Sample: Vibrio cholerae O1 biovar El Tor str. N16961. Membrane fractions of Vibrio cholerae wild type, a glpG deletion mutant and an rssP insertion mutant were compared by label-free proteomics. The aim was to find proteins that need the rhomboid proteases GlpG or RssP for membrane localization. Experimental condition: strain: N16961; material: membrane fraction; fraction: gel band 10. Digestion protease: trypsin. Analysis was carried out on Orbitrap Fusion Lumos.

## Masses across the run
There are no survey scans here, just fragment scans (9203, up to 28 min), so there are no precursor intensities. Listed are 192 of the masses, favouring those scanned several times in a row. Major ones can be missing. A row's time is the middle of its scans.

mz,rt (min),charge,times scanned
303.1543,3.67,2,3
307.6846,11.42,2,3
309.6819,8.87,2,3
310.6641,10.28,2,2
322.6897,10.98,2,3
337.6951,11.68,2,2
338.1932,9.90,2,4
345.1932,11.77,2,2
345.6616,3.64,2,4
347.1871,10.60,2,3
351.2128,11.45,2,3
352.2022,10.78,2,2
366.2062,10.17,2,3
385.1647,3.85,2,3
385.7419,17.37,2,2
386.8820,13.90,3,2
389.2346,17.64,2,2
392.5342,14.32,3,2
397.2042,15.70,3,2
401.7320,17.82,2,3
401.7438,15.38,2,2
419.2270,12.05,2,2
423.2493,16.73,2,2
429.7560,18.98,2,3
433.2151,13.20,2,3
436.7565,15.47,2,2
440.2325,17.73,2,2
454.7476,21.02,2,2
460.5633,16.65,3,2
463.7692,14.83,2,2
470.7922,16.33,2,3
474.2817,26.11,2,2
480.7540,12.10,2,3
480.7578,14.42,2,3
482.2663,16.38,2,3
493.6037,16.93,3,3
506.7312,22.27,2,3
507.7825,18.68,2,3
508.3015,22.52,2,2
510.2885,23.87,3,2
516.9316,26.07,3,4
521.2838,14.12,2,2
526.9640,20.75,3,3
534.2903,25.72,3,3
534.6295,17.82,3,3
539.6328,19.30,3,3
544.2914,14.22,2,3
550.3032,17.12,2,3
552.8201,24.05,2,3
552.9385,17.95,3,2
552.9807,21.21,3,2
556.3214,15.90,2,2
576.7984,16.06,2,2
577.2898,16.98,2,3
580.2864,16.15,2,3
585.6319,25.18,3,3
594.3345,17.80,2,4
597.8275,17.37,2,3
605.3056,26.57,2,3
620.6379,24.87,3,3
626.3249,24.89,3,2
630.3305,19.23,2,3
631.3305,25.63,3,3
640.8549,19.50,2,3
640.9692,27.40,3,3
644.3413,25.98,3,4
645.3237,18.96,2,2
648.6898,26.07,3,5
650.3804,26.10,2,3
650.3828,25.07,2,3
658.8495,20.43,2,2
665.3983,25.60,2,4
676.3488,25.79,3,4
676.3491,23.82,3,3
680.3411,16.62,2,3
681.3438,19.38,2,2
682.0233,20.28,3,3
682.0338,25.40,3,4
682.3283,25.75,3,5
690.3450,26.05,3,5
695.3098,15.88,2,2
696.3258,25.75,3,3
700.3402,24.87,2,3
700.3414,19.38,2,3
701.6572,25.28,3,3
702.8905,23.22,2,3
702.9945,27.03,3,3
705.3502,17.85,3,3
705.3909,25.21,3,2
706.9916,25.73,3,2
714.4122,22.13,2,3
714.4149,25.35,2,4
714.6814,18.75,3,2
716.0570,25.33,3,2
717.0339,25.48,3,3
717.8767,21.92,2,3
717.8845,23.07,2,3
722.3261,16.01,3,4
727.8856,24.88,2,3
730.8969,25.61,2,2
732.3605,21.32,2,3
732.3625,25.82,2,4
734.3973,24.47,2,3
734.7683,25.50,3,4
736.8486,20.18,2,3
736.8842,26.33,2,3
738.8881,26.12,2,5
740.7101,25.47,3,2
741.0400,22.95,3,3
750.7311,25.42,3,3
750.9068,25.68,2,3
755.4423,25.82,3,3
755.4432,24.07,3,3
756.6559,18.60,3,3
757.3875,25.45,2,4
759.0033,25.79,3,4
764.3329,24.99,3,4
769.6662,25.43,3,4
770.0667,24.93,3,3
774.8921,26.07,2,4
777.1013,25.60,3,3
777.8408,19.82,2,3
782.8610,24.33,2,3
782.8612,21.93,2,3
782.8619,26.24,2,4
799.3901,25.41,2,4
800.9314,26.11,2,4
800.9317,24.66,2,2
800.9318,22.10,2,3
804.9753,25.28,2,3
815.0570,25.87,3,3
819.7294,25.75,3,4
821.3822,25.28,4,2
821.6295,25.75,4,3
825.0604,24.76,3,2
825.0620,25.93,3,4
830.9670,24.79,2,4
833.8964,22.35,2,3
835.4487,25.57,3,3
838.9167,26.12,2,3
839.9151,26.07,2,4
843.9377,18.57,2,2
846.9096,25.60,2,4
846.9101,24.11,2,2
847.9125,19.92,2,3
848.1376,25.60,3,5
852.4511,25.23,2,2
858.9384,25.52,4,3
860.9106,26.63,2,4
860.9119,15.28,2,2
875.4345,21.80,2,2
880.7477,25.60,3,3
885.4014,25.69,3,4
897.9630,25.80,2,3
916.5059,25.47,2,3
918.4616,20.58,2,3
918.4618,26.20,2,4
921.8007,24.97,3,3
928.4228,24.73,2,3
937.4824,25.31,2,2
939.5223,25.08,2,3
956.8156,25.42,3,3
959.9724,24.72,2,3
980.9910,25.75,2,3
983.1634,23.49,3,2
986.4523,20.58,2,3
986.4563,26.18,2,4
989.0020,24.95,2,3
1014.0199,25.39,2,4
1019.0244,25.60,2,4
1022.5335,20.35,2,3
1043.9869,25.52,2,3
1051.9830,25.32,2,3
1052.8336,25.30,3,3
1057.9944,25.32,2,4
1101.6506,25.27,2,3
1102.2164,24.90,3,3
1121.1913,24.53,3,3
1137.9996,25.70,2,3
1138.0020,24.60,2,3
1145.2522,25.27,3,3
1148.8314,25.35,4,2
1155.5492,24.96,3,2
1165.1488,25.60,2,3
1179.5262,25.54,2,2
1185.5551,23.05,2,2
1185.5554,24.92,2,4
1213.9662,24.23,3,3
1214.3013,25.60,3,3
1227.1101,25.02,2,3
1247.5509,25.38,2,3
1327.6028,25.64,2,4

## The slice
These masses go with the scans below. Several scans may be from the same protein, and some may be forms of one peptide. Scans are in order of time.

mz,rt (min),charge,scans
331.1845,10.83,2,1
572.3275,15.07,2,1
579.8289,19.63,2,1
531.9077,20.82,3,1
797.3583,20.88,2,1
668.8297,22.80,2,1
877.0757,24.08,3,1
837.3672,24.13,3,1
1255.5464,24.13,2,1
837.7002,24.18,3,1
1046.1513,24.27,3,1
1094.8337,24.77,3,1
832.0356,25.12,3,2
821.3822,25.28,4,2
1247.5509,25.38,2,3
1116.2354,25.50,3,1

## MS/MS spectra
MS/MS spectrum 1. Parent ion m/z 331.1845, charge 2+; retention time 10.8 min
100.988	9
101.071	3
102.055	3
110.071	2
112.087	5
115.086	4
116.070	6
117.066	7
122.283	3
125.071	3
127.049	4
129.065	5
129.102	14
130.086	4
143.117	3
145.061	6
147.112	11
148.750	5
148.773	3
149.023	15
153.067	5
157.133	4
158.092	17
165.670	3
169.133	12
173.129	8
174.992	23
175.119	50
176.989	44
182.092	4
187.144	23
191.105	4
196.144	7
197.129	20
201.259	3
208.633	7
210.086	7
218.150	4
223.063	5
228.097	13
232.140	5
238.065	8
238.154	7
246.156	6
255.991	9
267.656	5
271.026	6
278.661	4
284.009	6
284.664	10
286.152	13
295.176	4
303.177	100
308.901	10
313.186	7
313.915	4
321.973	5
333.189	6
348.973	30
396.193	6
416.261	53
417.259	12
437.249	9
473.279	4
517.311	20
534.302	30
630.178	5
Best match: GSTLGAR (highly likely)
Protein: Porin, putative (VC_0972, Q9KTD0)
Peak labels:
303.177  y3
416.261  y4
175.119  y1
517.311  y5
158.092  y1-NH3
228.097  b3-H2O
286.152  y3-NH3
117.066  a2
208.633  y4++
145.061  b2
246.156  y2
112.087  R-NH3 immonium
127.049  b2-H2O

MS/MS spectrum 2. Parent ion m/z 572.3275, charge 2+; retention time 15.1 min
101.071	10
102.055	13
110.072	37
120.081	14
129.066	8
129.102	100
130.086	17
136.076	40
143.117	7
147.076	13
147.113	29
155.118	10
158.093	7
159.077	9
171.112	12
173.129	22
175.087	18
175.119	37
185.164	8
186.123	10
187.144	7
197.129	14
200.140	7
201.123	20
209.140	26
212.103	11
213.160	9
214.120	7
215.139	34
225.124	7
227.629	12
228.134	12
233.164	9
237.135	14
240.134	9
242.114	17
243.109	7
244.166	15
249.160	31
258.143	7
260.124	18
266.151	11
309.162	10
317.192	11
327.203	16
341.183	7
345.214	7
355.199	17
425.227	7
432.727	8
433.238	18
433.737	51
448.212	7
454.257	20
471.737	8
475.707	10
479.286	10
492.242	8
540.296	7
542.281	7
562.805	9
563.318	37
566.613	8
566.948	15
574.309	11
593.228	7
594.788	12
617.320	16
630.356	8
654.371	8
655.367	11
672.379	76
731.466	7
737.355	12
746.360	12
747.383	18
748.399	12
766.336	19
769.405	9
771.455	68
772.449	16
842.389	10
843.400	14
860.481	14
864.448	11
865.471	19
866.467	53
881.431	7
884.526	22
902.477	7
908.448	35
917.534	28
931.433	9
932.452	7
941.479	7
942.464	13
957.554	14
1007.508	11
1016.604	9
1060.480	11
Best match: TGTIVVGQNVR (almost certain)
Protein: Flagellar P-ring protein (flgI, Q9KQ14)
Peak labels:
672.379  y6
771.455  y7
563.318  precursor-H2O++
175.119  y1
884.526  y8
260.124  b3
355.199  b4-H2O
242.114  b3-H2O
101.071  Q immonium
159.077  b2
158.093  y1-NH3

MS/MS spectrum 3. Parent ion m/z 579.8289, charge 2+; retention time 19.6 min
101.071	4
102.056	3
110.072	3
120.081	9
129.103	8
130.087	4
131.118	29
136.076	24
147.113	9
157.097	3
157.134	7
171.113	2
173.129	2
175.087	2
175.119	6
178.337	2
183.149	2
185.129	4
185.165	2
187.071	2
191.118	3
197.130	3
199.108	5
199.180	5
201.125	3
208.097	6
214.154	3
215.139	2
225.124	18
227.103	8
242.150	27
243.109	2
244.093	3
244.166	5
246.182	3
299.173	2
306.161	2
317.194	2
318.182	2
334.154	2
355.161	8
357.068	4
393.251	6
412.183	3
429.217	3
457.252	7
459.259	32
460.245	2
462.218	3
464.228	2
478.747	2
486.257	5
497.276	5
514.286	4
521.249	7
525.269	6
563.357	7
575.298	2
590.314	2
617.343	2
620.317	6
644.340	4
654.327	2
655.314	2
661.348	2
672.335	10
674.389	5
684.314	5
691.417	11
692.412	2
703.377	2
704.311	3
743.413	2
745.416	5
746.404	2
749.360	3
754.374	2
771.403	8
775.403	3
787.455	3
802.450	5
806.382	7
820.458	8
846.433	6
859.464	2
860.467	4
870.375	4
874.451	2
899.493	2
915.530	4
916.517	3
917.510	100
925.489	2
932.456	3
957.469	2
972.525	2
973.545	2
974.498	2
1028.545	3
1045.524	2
Best match: LQPEQGLFVK (almost certain)
Protein: Heme oxygenase HutZ (hutZ, Q9KL41)
Peak labels:
917.510  y8
459.259  y8++
242.150  b2
225.124  b2-NH3
691.417  y6
672.335  internal-PEQGLF
120.081  F immonium
147.113  y1
227.103  internal-PE
820.458  y7
355.161  internal-QPE
129.103  y1-H2O
563.357  y5
525.269  internal-PEQGL
393.251  y3
802.450  y7-H2O
199.108  internal-PE-CO
674.389  y6-NH3
514.286  y9-H2O++
101.071  Q immonium
130.087  y1-NH3
1028.545  y9-NH3
102.056  E immonium
246.182  y2
214.154  a2
412.183  internal-PEQG
899.493  y8-H2O
318.182  internal-GLF
299.173  internal-QGL
171.113  internal-GL

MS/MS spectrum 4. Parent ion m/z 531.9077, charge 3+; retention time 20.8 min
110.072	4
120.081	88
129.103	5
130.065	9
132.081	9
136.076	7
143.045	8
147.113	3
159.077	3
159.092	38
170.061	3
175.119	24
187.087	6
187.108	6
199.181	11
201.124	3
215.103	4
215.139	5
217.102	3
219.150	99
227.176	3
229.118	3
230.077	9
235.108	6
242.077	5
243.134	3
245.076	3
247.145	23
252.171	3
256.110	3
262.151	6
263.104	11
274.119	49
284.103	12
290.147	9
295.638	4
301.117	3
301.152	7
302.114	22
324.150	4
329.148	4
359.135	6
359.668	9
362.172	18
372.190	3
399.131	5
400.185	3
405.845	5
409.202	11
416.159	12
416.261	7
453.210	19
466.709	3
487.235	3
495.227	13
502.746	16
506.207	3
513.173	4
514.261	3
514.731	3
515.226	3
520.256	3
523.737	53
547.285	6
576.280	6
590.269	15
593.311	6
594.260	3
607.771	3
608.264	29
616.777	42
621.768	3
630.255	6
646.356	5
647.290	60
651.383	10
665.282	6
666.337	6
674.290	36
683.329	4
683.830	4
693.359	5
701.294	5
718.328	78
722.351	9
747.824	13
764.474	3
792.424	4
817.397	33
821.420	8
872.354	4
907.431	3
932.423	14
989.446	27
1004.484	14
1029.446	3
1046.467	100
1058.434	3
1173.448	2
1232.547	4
Best match: VFDWGGDVAGHYDR (almost certain)
Protein: Porin, putative (VC_0972, Q9KTD0)
Peak labels:
1046.467  y10
219.150  a2
120.081  F immonium
718.328  y6
647.290  y5
523.737  y10++
274.119  internal-DW-CO
616.777  y11++
159.092  W immonium
674.290  y12++
817.397  y7
608.264  y11-NH3++
989.446  y9
175.119  y1
247.145  b2
302.114  internal-DW
453.210  y3
362.172  b3
590.269  y4
932.423  y8
495.227  y9++
747.824  y13++
416.159  internal-HYD
409.202  y7++
263.104  internal-FD
290.147  y2
230.077  internal-GGD
359.668  y6++
136.076  Y immonium
235.108  internal-FD-CO
665.282  y12-H2O++
187.108  internal-DV-CO
359.135  internal-DWG
329.148  internal-GGDV
215.103  internal-DV
324.150  y5++
1232.547  y11
295.638  y4++
110.072  H immonium
1029.446  y10-NH3
515.226  y10-NH3++
506.207  internal-FDWG
607.771  y11-H2O++
514.731  y10-H2O++

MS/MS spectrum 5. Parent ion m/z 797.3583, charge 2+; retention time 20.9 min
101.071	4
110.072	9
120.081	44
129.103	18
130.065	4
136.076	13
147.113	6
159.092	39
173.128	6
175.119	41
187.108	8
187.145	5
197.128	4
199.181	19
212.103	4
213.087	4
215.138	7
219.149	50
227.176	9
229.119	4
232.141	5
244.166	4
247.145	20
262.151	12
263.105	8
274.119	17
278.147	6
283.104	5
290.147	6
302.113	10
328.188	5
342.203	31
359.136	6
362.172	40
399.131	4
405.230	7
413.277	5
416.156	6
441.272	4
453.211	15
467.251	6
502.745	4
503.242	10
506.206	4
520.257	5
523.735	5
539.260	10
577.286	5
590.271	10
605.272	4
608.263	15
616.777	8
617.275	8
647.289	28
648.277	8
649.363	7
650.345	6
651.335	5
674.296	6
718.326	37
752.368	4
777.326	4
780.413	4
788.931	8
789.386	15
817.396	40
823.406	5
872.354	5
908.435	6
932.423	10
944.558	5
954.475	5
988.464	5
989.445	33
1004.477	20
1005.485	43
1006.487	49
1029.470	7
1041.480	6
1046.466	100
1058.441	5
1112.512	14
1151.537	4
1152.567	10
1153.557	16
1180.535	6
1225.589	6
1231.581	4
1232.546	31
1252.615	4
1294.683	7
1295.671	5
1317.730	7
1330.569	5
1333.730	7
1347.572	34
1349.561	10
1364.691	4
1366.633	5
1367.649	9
Same neutral mass as scan 4, at another charge and at about the same time. Shared peaks include scan 4's y7, y8, y9, y10, y10++, y11, y11++ and y12++.
Best match: VFDWGGDVAGHYDR (almost certain)
Protein: Porin, putative (VC_0972, Q9KTD0)
Peak labels:
1046.466  y10
219.149  a2
120.081  F immonium
175.119  y1
362.172  b3
817.396  y7
159.092  W immonium
718.326  y6
1347.572  y12
989.445  y9
1232.546  y11
647.289  y5
247.145  b2
274.119  internal-DW-CO
608.263  y11-NH3++
453.211  y3
136.076  Y immonium
302.113  internal-DW
932.423  y8
590.271  y4
110.072  H immonium
617.275  y11++ isotope
616.777  y11++
263.105  internal-FD
416.156  internal-HYD
359.136  internal-DWG
290.147  y2
674.296  y12++
523.735  y10++
506.206  internal-FDWG
777.326  b7
605.272  b5

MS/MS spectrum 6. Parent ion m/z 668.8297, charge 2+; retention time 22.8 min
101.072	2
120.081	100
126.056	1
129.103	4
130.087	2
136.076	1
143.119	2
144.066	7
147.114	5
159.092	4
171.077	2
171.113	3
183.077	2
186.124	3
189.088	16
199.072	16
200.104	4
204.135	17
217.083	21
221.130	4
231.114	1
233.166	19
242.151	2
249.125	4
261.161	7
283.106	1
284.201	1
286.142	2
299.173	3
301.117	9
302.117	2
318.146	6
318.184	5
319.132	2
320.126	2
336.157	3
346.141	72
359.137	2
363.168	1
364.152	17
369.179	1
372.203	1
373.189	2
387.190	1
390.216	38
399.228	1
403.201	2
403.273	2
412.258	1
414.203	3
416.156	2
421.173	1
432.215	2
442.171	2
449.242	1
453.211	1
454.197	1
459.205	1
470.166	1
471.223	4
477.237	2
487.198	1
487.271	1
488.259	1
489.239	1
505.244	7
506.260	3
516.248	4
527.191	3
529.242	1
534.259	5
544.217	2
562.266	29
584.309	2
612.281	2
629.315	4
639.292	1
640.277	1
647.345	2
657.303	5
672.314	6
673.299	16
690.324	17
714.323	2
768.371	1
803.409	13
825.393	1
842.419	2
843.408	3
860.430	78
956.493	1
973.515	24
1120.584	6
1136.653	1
Best match: DTFLGLQGDWGK (more likely than not) or DTFIGLQGDWGK (less likely)
These differ only by I and L, which have the same mass.
Protein: Porin, putative (VC_0972, Q9KTD0)
Peak labels under the best match:
120.081  F immonium
860.430  y8
346.141  b3-H2O
390.216  y3
562.266  y5
973.515  y9
217.083  b2
233.166  internal-FL-CO
204.135  y2
364.152  b3
690.324  y6
189.088  a2
673.299  y6-NH3
199.072  b2-H2O
803.409  y7
301.117  internal-QGD
505.244  y4
261.161  internal-FL
1120.584  y10
672.314  y6-H2O
318.184  internal-FLG
147.114  y1
534.259  b5
129.103  y1-H2O
221.130  internal-TF-CO
159.092  W immonium
249.125  internal-TF
516.248  b5-H2O
843.408  y8-NH3
299.173  internal-GLQ
336.157  a3
414.203  internal-LQGD
186.124  y2-H2O
171.113  internal-LG
506.260  a5
477.237  b4
143.119  internal-LG-CO
842.419  y8-H2O
130.087  y1-NH3
242.151  internal-LQ
302.117  internal-DW
373.189  y3-NH3
416.156  internal-GDWG
101.072  Q immonium
359.137  internal-GDW
647.345  b6
412.258  internal-LGLQ
372.203  y3-H2O
231.114  internal-TF-H2O
956.493  y9-NH3
449.242  a4
284.201  internal-LGL
487.198  internal-QGDW

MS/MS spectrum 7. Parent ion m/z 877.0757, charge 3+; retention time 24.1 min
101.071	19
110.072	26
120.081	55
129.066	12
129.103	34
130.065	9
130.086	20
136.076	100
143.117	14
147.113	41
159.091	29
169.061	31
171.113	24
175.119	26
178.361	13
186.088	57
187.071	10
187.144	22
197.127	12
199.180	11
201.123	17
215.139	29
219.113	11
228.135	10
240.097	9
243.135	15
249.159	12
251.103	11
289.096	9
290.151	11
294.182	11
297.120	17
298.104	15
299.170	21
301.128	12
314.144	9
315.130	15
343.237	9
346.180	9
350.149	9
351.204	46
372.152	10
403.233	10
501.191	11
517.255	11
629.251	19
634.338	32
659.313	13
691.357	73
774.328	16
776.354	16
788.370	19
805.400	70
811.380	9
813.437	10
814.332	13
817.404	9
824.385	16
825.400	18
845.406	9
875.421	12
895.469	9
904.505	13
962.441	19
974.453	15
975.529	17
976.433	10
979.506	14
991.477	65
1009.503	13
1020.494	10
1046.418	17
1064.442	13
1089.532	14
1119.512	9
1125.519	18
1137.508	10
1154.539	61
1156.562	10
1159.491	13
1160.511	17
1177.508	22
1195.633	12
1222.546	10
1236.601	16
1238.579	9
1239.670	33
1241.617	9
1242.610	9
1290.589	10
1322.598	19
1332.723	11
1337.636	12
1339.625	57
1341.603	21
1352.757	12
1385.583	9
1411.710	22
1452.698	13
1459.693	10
Best match: GQEGEQGQYSLIGQYWNGPWGFK (almost certain)
Protein: Porin, putative (VC_0972, Q9KTD0)
Peak labels:
136.076  Y immonium
691.357  y6
805.400  y7
991.477  y8
1154.539  y9
1339.625  y11
186.088  b2
120.081  F immonium
351.204  y3
147.113  y1
129.103  y1-H2O
634.338  y5
169.061  b2-NH3
159.091  W immonium
171.113  internal-IG
1177.508  b11
299.170  internal-IGQ
130.086  y1-NH3
101.071  Q immonium
788.370  y7-NH3
629.251  b6
1322.598  y11-NH3
1046.418  b10-H2O
201.123  internal-SL
297.120  b3-H2O
298.104  b3-NH3
315.130  b3
974.453  y8-NH3
143.117  internal-IG-CO
1159.491  b11-H2O
814.332  b8
1064.442  b10
1452.698  y12
301.128  internal-WN
294.182  y2
501.191  b5
251.103  internal-YS
187.071  internal-EG
372.152  b4
1290.589  b12
1137.508  y9-NH3
346.180  y6++
350.149  internal-YW
314.144  internal-QGQ

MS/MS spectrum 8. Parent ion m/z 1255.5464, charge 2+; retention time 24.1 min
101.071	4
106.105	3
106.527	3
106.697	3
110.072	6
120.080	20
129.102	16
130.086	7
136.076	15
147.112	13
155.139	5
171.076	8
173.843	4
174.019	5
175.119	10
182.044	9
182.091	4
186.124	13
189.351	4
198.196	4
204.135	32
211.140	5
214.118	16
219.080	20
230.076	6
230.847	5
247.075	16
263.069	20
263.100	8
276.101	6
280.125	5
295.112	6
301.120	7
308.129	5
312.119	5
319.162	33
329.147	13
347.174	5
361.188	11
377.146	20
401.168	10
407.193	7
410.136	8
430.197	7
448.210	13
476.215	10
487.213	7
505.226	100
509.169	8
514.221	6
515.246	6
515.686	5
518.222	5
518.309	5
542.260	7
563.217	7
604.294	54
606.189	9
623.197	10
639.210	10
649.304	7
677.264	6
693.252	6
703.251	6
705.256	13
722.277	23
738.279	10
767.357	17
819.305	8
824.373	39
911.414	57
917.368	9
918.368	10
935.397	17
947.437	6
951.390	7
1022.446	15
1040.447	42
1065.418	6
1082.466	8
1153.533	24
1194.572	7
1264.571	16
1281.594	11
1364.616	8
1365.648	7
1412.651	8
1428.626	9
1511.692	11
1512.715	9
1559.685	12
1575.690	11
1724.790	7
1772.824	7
Best match: DMFDNVNVFM[Oxidation]QIESGYVGEDGK (almost certain)
Protein: Porin, putative (VC_0972, Q9KTD0)
Peak labels:
505.226  y5
911.414  y9
604.294  y6
1040.447  y10
824.373  y8
319.162  y3
204.135  y2
1153.533  y11
722.277  b6
377.146  internal-FDN
219.080  a2
120.080  F immonium
767.357  y7
935.397  b8
129.102  y1-H2O
1264.571  y12-NH3
247.075  b2
214.118  internal-NV
136.076  Y immonium
1022.446  y10-H2O
186.124  y2-H2O
705.256  b6-NH3
147.112  y1
448.210  y4
329.147  internal-DNV
1511.692  y14-CH4SO
1575.690  y14
1281.594  y12
361.188  internal-NVF
918.368  b8-NH3
476.215  internal-FDNV
401.168  internal-VGED
1428.626  y13
606.189  b5-NH3
917.368  b8-H2O
819.305  b7-NH3
1082.466  b9
509.169  b4
263.100  internal-FD
130.086  y1-NH3
487.213  y5-H2O
407.193  internal-SGYV
430.197  y4-H2O
230.076  internal-DN
1065.418  b9-NH3
295.112  internal-FM[Oxidation]
276.101  internal-M[Oxidation]Q
101.071  Q immonium

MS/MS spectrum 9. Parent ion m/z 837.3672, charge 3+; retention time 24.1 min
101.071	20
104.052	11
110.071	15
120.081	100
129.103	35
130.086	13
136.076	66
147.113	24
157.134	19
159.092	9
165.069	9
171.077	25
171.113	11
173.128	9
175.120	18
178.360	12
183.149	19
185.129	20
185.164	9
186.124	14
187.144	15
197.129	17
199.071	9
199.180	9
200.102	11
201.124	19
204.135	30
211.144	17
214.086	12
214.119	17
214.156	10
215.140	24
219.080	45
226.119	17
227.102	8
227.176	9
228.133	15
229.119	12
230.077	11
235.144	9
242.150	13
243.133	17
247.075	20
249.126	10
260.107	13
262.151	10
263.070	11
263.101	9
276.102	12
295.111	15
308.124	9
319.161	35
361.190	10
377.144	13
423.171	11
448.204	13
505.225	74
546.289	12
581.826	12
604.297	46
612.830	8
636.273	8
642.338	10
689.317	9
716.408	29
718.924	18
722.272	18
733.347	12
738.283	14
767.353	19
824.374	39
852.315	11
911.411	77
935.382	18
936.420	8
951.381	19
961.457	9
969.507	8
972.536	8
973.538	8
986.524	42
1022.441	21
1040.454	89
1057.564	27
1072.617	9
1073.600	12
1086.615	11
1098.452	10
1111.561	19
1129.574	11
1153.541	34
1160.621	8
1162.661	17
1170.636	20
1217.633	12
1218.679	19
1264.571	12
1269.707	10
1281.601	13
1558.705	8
The same neutral mass as scan 8, in a different charge state and at about the same time. A modification may sit on another residue here, which would move the fragments between the two sites. Shared peaks include that scan's y5, y6, y7, y8, y9, y10, y11 and y12.
Best match: DM[Oxidation]FDNVNVFMQIESGYVGEDGK (almost certain)
Protein: Porin, putative (VC_0972, Q9KTD0)
Peak labels:
120.081  F immonium
1040.454  y10
911.411  y9
505.225  y5
136.076  Y immonium
604.297  y6
824.374  y8
319.161  y3
129.103  y1-H2O
1153.541  y11
204.135  y2
215.140  internal-IE-CO
147.113  y1
1022.441  y10-H2O
101.071  Q immonium
951.381  b8
767.353  y7
243.133  internal-IE
214.119  internal-NV
295.111  internal-M[Oxidation]F
186.124  y2-H2O
738.283  b6
1281.601  y12
242.150  internal-QI
448.204  y4
377.144  internal-FDN
260.107  internal-MQ
130.086  y1-NH3
1264.571  y12-NH3
852.315  b7
104.052  M immonium
230.077  internal-DN
263.070  b2
214.156  internal-QI-CO
1098.452  b9
361.190  internal-NVF
199.071  b2-CH4SO
263.101  internal-FD
308.124  internal-SGY

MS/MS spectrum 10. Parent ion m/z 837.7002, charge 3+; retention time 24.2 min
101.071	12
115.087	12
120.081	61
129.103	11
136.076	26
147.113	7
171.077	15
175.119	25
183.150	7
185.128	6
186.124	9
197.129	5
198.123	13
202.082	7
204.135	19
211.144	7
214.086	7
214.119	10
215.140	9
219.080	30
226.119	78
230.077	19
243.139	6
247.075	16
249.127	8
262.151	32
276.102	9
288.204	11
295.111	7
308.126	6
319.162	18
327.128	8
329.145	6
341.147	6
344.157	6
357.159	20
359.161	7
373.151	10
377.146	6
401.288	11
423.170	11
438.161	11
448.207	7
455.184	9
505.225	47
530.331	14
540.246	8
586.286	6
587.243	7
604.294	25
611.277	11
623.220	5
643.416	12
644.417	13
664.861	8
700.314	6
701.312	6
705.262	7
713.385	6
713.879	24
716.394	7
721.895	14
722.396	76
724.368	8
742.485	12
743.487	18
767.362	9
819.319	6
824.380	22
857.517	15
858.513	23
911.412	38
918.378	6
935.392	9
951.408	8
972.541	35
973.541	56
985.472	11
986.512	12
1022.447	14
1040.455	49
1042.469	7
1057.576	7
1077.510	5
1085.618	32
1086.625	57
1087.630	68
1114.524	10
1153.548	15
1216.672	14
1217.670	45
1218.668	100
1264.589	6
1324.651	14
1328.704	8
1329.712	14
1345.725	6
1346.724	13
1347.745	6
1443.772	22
Best match: DMFDNVNVFM[Oxidation]QIESGYVGEDGK as its M+1 isotope (almost certain)
Protein: Porin, putative (VC_0972, Q9KTD0)
Peak labels:
120.081  F immonium
1040.455  y10
505.225  y5
911.412  y9
219.080  a2
136.076  Y immonium
604.294  y6
824.380  y8
204.135  y2
319.162  y3
247.075  b2
1153.548  y11
1022.447  y10-H2O
101.071  Q immonium
129.103  y1-H2O
423.170  internal-FM[Oxidation]Q
767.362  y7
935.392  b8
186.124  y2-H2O
147.113  y1
705.262  b6-NH3
448.207  y4
377.146  internal-FDN
586.286  y6-H2O
329.145  internal-DNV
1264.589  y12-NH3
308.126  internal-SGY
918.378  b8-NH3
623.220  b5

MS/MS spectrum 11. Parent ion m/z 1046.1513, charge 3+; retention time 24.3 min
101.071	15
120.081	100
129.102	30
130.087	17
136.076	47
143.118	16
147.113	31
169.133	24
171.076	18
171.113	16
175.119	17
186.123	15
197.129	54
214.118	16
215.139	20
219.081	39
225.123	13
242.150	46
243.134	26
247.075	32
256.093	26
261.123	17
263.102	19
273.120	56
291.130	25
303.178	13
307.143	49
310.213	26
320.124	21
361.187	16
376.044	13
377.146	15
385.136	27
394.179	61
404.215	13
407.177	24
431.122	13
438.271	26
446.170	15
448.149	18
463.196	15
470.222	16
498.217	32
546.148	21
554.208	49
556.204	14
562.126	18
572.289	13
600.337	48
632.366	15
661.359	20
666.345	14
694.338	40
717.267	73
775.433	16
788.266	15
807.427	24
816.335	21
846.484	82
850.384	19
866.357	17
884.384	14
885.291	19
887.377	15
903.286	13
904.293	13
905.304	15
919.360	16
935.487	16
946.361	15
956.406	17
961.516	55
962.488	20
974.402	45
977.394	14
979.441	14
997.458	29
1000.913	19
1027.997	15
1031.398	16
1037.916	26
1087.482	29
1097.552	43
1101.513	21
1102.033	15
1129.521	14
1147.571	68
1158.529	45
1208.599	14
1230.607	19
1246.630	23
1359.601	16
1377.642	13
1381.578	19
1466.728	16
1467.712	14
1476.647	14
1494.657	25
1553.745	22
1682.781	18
Best match: DMFDNVNVFMQIESGYVGEDGKGSTLGAR (almost certain)
Protein: Porin, putative (VC_0972, Q9KTD0)
Peak labels:
120.081  F immonium
846.484  y9
1147.571  y12
961.516  y10
136.076  Y immonium
242.150  internal-LGA
219.081  a2
247.075  b2
407.177  internal-FMQ
1246.630  y13
1553.745  y16
1101.513  y21++
661.359  y7
962.488  y19++
1682.781  y17
175.119  y1
361.187  internal-NVF
1466.728  y15
101.071  Q immonium
1027.997  y20++
377.146  internal-FDN
303.178  y3

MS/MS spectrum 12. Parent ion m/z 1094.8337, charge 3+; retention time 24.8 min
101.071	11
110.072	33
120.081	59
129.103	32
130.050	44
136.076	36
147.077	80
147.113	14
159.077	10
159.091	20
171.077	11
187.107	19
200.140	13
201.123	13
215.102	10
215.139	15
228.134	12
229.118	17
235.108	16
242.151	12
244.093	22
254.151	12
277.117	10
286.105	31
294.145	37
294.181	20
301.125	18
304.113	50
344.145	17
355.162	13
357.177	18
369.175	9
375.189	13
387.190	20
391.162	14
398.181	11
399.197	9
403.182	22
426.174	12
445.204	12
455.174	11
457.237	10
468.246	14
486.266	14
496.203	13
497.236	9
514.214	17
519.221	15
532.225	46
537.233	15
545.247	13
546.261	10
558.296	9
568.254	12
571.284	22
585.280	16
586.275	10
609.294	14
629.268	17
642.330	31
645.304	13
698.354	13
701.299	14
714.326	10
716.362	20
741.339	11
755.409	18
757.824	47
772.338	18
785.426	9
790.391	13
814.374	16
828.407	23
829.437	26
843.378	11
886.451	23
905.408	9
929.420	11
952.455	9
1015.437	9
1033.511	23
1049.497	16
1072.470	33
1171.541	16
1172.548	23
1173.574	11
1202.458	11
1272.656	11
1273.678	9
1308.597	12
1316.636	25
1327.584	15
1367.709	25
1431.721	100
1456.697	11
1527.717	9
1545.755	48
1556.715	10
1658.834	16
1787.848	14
Best match: SSNHFGAAAHYNAADIVTFHVGYENNSNFK (almost certain)
Protein: Porin, putative (VC_0972, Q9KTD0)
Peak labels:
147.077  a2
120.081  F immonium
757.824  b15++
136.076  Y immonium
110.072  H immonium
1072.470  y9
129.103  y1-H2O
1172.548  y10 isotope
294.181  y2
772.338  b8
629.268  b12++
814.374  b16++
1171.541  y10
147.113  y1
609.294  y5
701.299  b7
1308.597  y11
426.174  b4
398.181  a4
843.378  b9
586.275  y10++
1556.715  y13
Probably co-isolated: STDVEINPWVFM[Oxidation]IAGGYKF, 2+, precursor 1095.53. Ions: b3 304.113, b4 403.182, b5 532.225, y5 571.284, y7 755.409, y12 1431.721, y13 1545.755, y14 1658.834

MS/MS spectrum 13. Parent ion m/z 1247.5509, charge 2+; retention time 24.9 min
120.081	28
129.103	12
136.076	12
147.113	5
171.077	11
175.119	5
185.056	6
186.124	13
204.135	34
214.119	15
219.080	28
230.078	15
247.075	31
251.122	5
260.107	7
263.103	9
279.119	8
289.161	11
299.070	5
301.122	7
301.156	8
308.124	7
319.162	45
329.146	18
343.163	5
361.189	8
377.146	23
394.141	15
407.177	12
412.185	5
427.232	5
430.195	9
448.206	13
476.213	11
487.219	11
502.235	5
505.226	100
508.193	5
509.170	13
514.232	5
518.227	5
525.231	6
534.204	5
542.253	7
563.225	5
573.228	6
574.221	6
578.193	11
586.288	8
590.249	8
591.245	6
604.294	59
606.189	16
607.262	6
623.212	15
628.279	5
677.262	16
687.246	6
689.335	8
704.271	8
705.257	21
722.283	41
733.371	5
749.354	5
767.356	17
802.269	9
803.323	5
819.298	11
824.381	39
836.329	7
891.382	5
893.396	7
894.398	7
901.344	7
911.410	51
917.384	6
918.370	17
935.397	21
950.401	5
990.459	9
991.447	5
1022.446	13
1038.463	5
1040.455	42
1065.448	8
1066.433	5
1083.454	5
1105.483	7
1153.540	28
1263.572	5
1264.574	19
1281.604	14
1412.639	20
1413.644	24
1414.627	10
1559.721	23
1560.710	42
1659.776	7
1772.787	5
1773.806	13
Compared with scan 8, the neutral mass is about 15.99 Da lighter. Shared peaks include that scan's y5, y6, y7, y8, y9, y10, y11 and y12. Shifted by that mass: scan 8's y13 to 1412.639, y14 to 1559.721.
Best match: DMFDNVNVFMQIESGYVGEDGK (almost certain)
Protein: Porin, putative (VC_0972, Q9KTD0)
Peak labels:
505.226  y5
604.294  y6
911.410  y9
319.162  y3
1040.455  y10
722.283  b6
824.381  y8
204.135  y2
247.075  b2
1153.540  y11
120.081  F immonium
219.080  a2
1413.644  y13 isotope
377.146  internal-FDN
1559.721  y14
705.257  b6-NH3
935.397  b8
1412.639  y13
1264.574  y12-NH3
329.146  internal-DNV
767.356  y7
918.370  b8-NH3
606.189  b5-NH3
214.119  internal-NV
230.078  internal-DN
394.141  b3
623.212  b5
1281.604  y12
1022.446  y10-H2O
509.170  b4
448.206  y4
186.124  y2-H2O
136.076  Y immonium
407.177  internal-FMQ
129.103  y1-H2O
819.298  b7-NH3
476.213  internal-FDNV
487.219  y5-H2O
430.195  y4-H2O
263.103  internal-FD
1065.448  b9-NH3
704.271  b6-H2O
301.156  y3-H2O
586.288  y6-H2O
361.189  internal-NVF
279.119  internal-MF
260.107  internal-MQ
308.124  internal-SGY
836.329  b7
894.398  y9-NH3
893.396  y9-H2O
917.384  b8-H2O
1263.572  y12-H2O
147.113  y1
251.122  internal-MF-CO
502.235  internal-MQIE
427.232  internal-NVNV
749.354  y7-H2O

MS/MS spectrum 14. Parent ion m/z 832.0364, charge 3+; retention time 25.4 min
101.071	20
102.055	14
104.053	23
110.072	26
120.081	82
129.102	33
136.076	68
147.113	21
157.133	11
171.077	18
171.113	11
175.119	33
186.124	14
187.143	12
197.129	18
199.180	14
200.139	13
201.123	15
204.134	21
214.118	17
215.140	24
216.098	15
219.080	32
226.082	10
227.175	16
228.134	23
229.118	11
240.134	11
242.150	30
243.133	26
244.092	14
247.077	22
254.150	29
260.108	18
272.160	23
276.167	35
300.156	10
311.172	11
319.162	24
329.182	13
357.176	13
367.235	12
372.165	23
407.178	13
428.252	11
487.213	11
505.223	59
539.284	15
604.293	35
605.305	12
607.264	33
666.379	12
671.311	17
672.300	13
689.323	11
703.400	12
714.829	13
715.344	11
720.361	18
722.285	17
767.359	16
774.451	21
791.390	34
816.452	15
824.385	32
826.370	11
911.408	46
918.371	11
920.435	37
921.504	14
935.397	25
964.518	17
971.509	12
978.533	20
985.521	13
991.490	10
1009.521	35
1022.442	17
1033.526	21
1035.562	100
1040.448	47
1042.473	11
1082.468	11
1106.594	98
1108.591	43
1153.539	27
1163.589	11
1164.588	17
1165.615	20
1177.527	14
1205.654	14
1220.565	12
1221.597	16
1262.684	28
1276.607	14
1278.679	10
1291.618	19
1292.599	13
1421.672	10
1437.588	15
Same neutral mass as scan 13, in a different charge state. Shared peaks include that scan's y3, y5, y6, y7, y8, y9, y10 and y11.
Best match: DMFDNVNVFMQIESGYVGEDGK (almost certain)
Protein: Porin, putative (VC_0972, Q9KTD0)
Peak labels:
120.081  F immonium
136.076  Y immonium
505.223  y5
1040.448  y10
911.408  y9
604.293  y6
129.102  y1-H2O
219.080  a2
824.385  y8
1153.539  y11
935.397  b8
319.162  y3
104.053  M immonium
247.077  b2
147.113  y1
204.134  y2
101.071  Q immonium
1022.442  y10-H2O
722.285  b6
767.359  y7
102.055  E immonium
186.124  y2-H2O
407.178  internal-FMQ
1042.473  y19-NH3++
1082.468  b9
918.371  b8-NH3
487.213  y5-H2O
826.370  precursor-NH3+++

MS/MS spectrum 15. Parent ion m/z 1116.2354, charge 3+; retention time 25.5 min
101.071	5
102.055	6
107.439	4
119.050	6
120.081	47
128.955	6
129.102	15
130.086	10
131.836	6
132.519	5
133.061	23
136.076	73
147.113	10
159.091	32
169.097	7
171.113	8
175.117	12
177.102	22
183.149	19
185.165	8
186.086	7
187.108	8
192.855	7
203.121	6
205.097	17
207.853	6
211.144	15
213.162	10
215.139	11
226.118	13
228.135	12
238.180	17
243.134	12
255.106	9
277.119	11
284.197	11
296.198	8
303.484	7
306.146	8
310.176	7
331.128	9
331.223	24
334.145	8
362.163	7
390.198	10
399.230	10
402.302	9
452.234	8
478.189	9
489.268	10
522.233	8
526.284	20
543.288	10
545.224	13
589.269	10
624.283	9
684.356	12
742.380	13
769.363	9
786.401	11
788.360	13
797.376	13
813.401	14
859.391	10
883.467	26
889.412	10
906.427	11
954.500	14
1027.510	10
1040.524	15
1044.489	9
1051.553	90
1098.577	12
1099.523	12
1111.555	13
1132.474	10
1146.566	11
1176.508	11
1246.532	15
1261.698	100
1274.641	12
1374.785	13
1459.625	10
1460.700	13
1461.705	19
Best match: DVDNTFLTDATAYIVGFELPLPAGFGLAGAYK (highly likely)
Protein: Porin, putative (VC_0972, Q9KTD0)
Peak labels:
1261.698  y13
1051.553  y11
136.076  Y immonium
120.081  F immonium
883.467  y9
526.284  y11++
129.102  y1-H2O
954.500  y10
226.118  internal-PAG
1374.785  y14
545.224  b5
788.360  b7-NH3
1176.508  b11-NH3
906.427  b8
130.086  y1-NH3
147.113  y1
331.128  internal-DNT
187.108  a2
310.176  y2
102.055  E immonium

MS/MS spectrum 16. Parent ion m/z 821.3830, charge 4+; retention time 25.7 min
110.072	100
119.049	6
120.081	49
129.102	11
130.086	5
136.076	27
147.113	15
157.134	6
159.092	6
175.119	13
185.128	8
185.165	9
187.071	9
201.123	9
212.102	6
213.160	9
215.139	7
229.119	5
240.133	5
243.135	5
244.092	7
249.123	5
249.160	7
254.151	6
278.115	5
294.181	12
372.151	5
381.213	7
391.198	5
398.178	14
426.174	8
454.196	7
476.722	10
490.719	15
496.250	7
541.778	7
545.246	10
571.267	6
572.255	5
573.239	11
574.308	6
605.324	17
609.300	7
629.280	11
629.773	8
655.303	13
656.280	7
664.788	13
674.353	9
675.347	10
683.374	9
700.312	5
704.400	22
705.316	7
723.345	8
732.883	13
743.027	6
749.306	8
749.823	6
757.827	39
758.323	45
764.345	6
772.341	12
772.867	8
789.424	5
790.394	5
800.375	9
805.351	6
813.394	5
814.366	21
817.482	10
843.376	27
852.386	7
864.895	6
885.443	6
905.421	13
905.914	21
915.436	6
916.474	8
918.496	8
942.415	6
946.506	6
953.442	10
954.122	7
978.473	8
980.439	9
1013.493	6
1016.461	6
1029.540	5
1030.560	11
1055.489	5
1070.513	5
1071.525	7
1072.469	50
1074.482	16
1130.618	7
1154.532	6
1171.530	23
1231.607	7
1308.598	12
Same neutral mass as scan 12, in a different charge state. The peaks in common include that scan's b15++, b16++, y1, y2, y5, y9, y10 and y11.
Best match: SSNHFGAAAHYNAADIVTFHVGYENNSNFK (almost certain)
Protein: Porin, putative (VC_0972, Q9KTD0)
Peak labels:
110.072  H immonium
1072.469  y9
120.081  F immonium
758.323  b15++ isotope
757.827  b15++
843.376  b9
136.076  Y immonium
1171.530  y10
814.366  b16++
905.914  b18-NH3++
147.113  y1
490.719  b10++
398.178  a4
905.421  b18-H2O++
664.788  b13++
1308.598  y11
294.181  y2
772.341  b8
629.280  b12++
129.102  y1-H2O
573.239  b5
545.246  a5
201.123  internal-VT
980.439  b10
213.160  internal-IV
185.165  internal-IV-CO
187.071  internal-AD
426.174  b4
749.306  b15-NH3++
723.345  y6
244.092  internal-EN
656.280  b13-NH3++
609.300  y5
852.386  y7
1013.493  y18++
805.351  b16-H2O++
700.312  b14++
1070.513  y19++
229.119  internal-DI
130.086  y1-NH3
391.198  y3-NH3
249.123  internal-TF
278.115  b5-H2O++
572.255  b11++
372.151  internal-NAAD

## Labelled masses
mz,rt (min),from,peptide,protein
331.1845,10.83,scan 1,GSTLGAR,"Porin, putative (Q9KTD0)"
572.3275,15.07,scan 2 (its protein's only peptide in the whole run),TGTIVVGQNVR,flgI (rests on one peptide)
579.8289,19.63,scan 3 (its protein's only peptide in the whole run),LQPEQGLFVK,hutZ (rests on one peptide)
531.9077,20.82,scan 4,VFDWGGDVAGHYDR,"Porin, putative (Q9KTD0)"
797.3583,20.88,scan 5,VFDWGGDVAGHYDR,"Porin, putative (Q9KTD0)"
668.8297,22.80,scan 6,DTFLGLQGDWGK (I or L uncertain),"Porin, putative (Q9KTD0)"
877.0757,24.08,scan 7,GQEGEQGQYSLIGQYWNGPWGFK,"Porin, putative (Q9KTD0)"
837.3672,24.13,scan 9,DM[Oxidation]FDNVNVFMQIESGYVGEDGK,"Porin, putative (Q9KTD0)"
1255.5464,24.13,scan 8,DMFDNVNVFM[Oxidation]QIESGYVGEDGK,"Porin, putative (Q9KTD0)"
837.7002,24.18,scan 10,DMFDNVNVFM[Oxidation]QIESGYVGEDGK as its M+1 isotope,"Porin, putative (Q9KTD0)"
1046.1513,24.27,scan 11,DMFDNVNVFMQIESGYVGEDGKGSTLGAR,"Porin, putative (Q9KTD0)"
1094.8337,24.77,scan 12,SSNHFGAAAHYNAADIVTFHVGYENNSNFK,"Porin, putative (Q9KTD0)"
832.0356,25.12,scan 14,DMFDNVNVFMQIESGYVGEDGK,"Porin, putative (Q9KTD0)"
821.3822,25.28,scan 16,SSNHFGAAAHYNAADIVTFHVGYENNSNFK,"Porin, putative (Q9KTD0)"
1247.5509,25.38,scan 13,DMFDNVNVFMQIESGYVGEDGK,"Porin, putative (Q9KTD0)"
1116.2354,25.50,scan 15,DVDNTFLTDATAYIVGFELPLPAGFGLAGAYK,"Porin, putative (Q9KTD0)"

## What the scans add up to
- Scans 1, 4, 5, 6, 7, 8, 9, 10, 11, 12, 13, 14, 15 and 16: 8 peptides of Porin, putative (VC_0972, Q9KTD0). These scans cover residues 72-112, 138-151, 181-210, 222-253 and 264-286 of its 349 residues.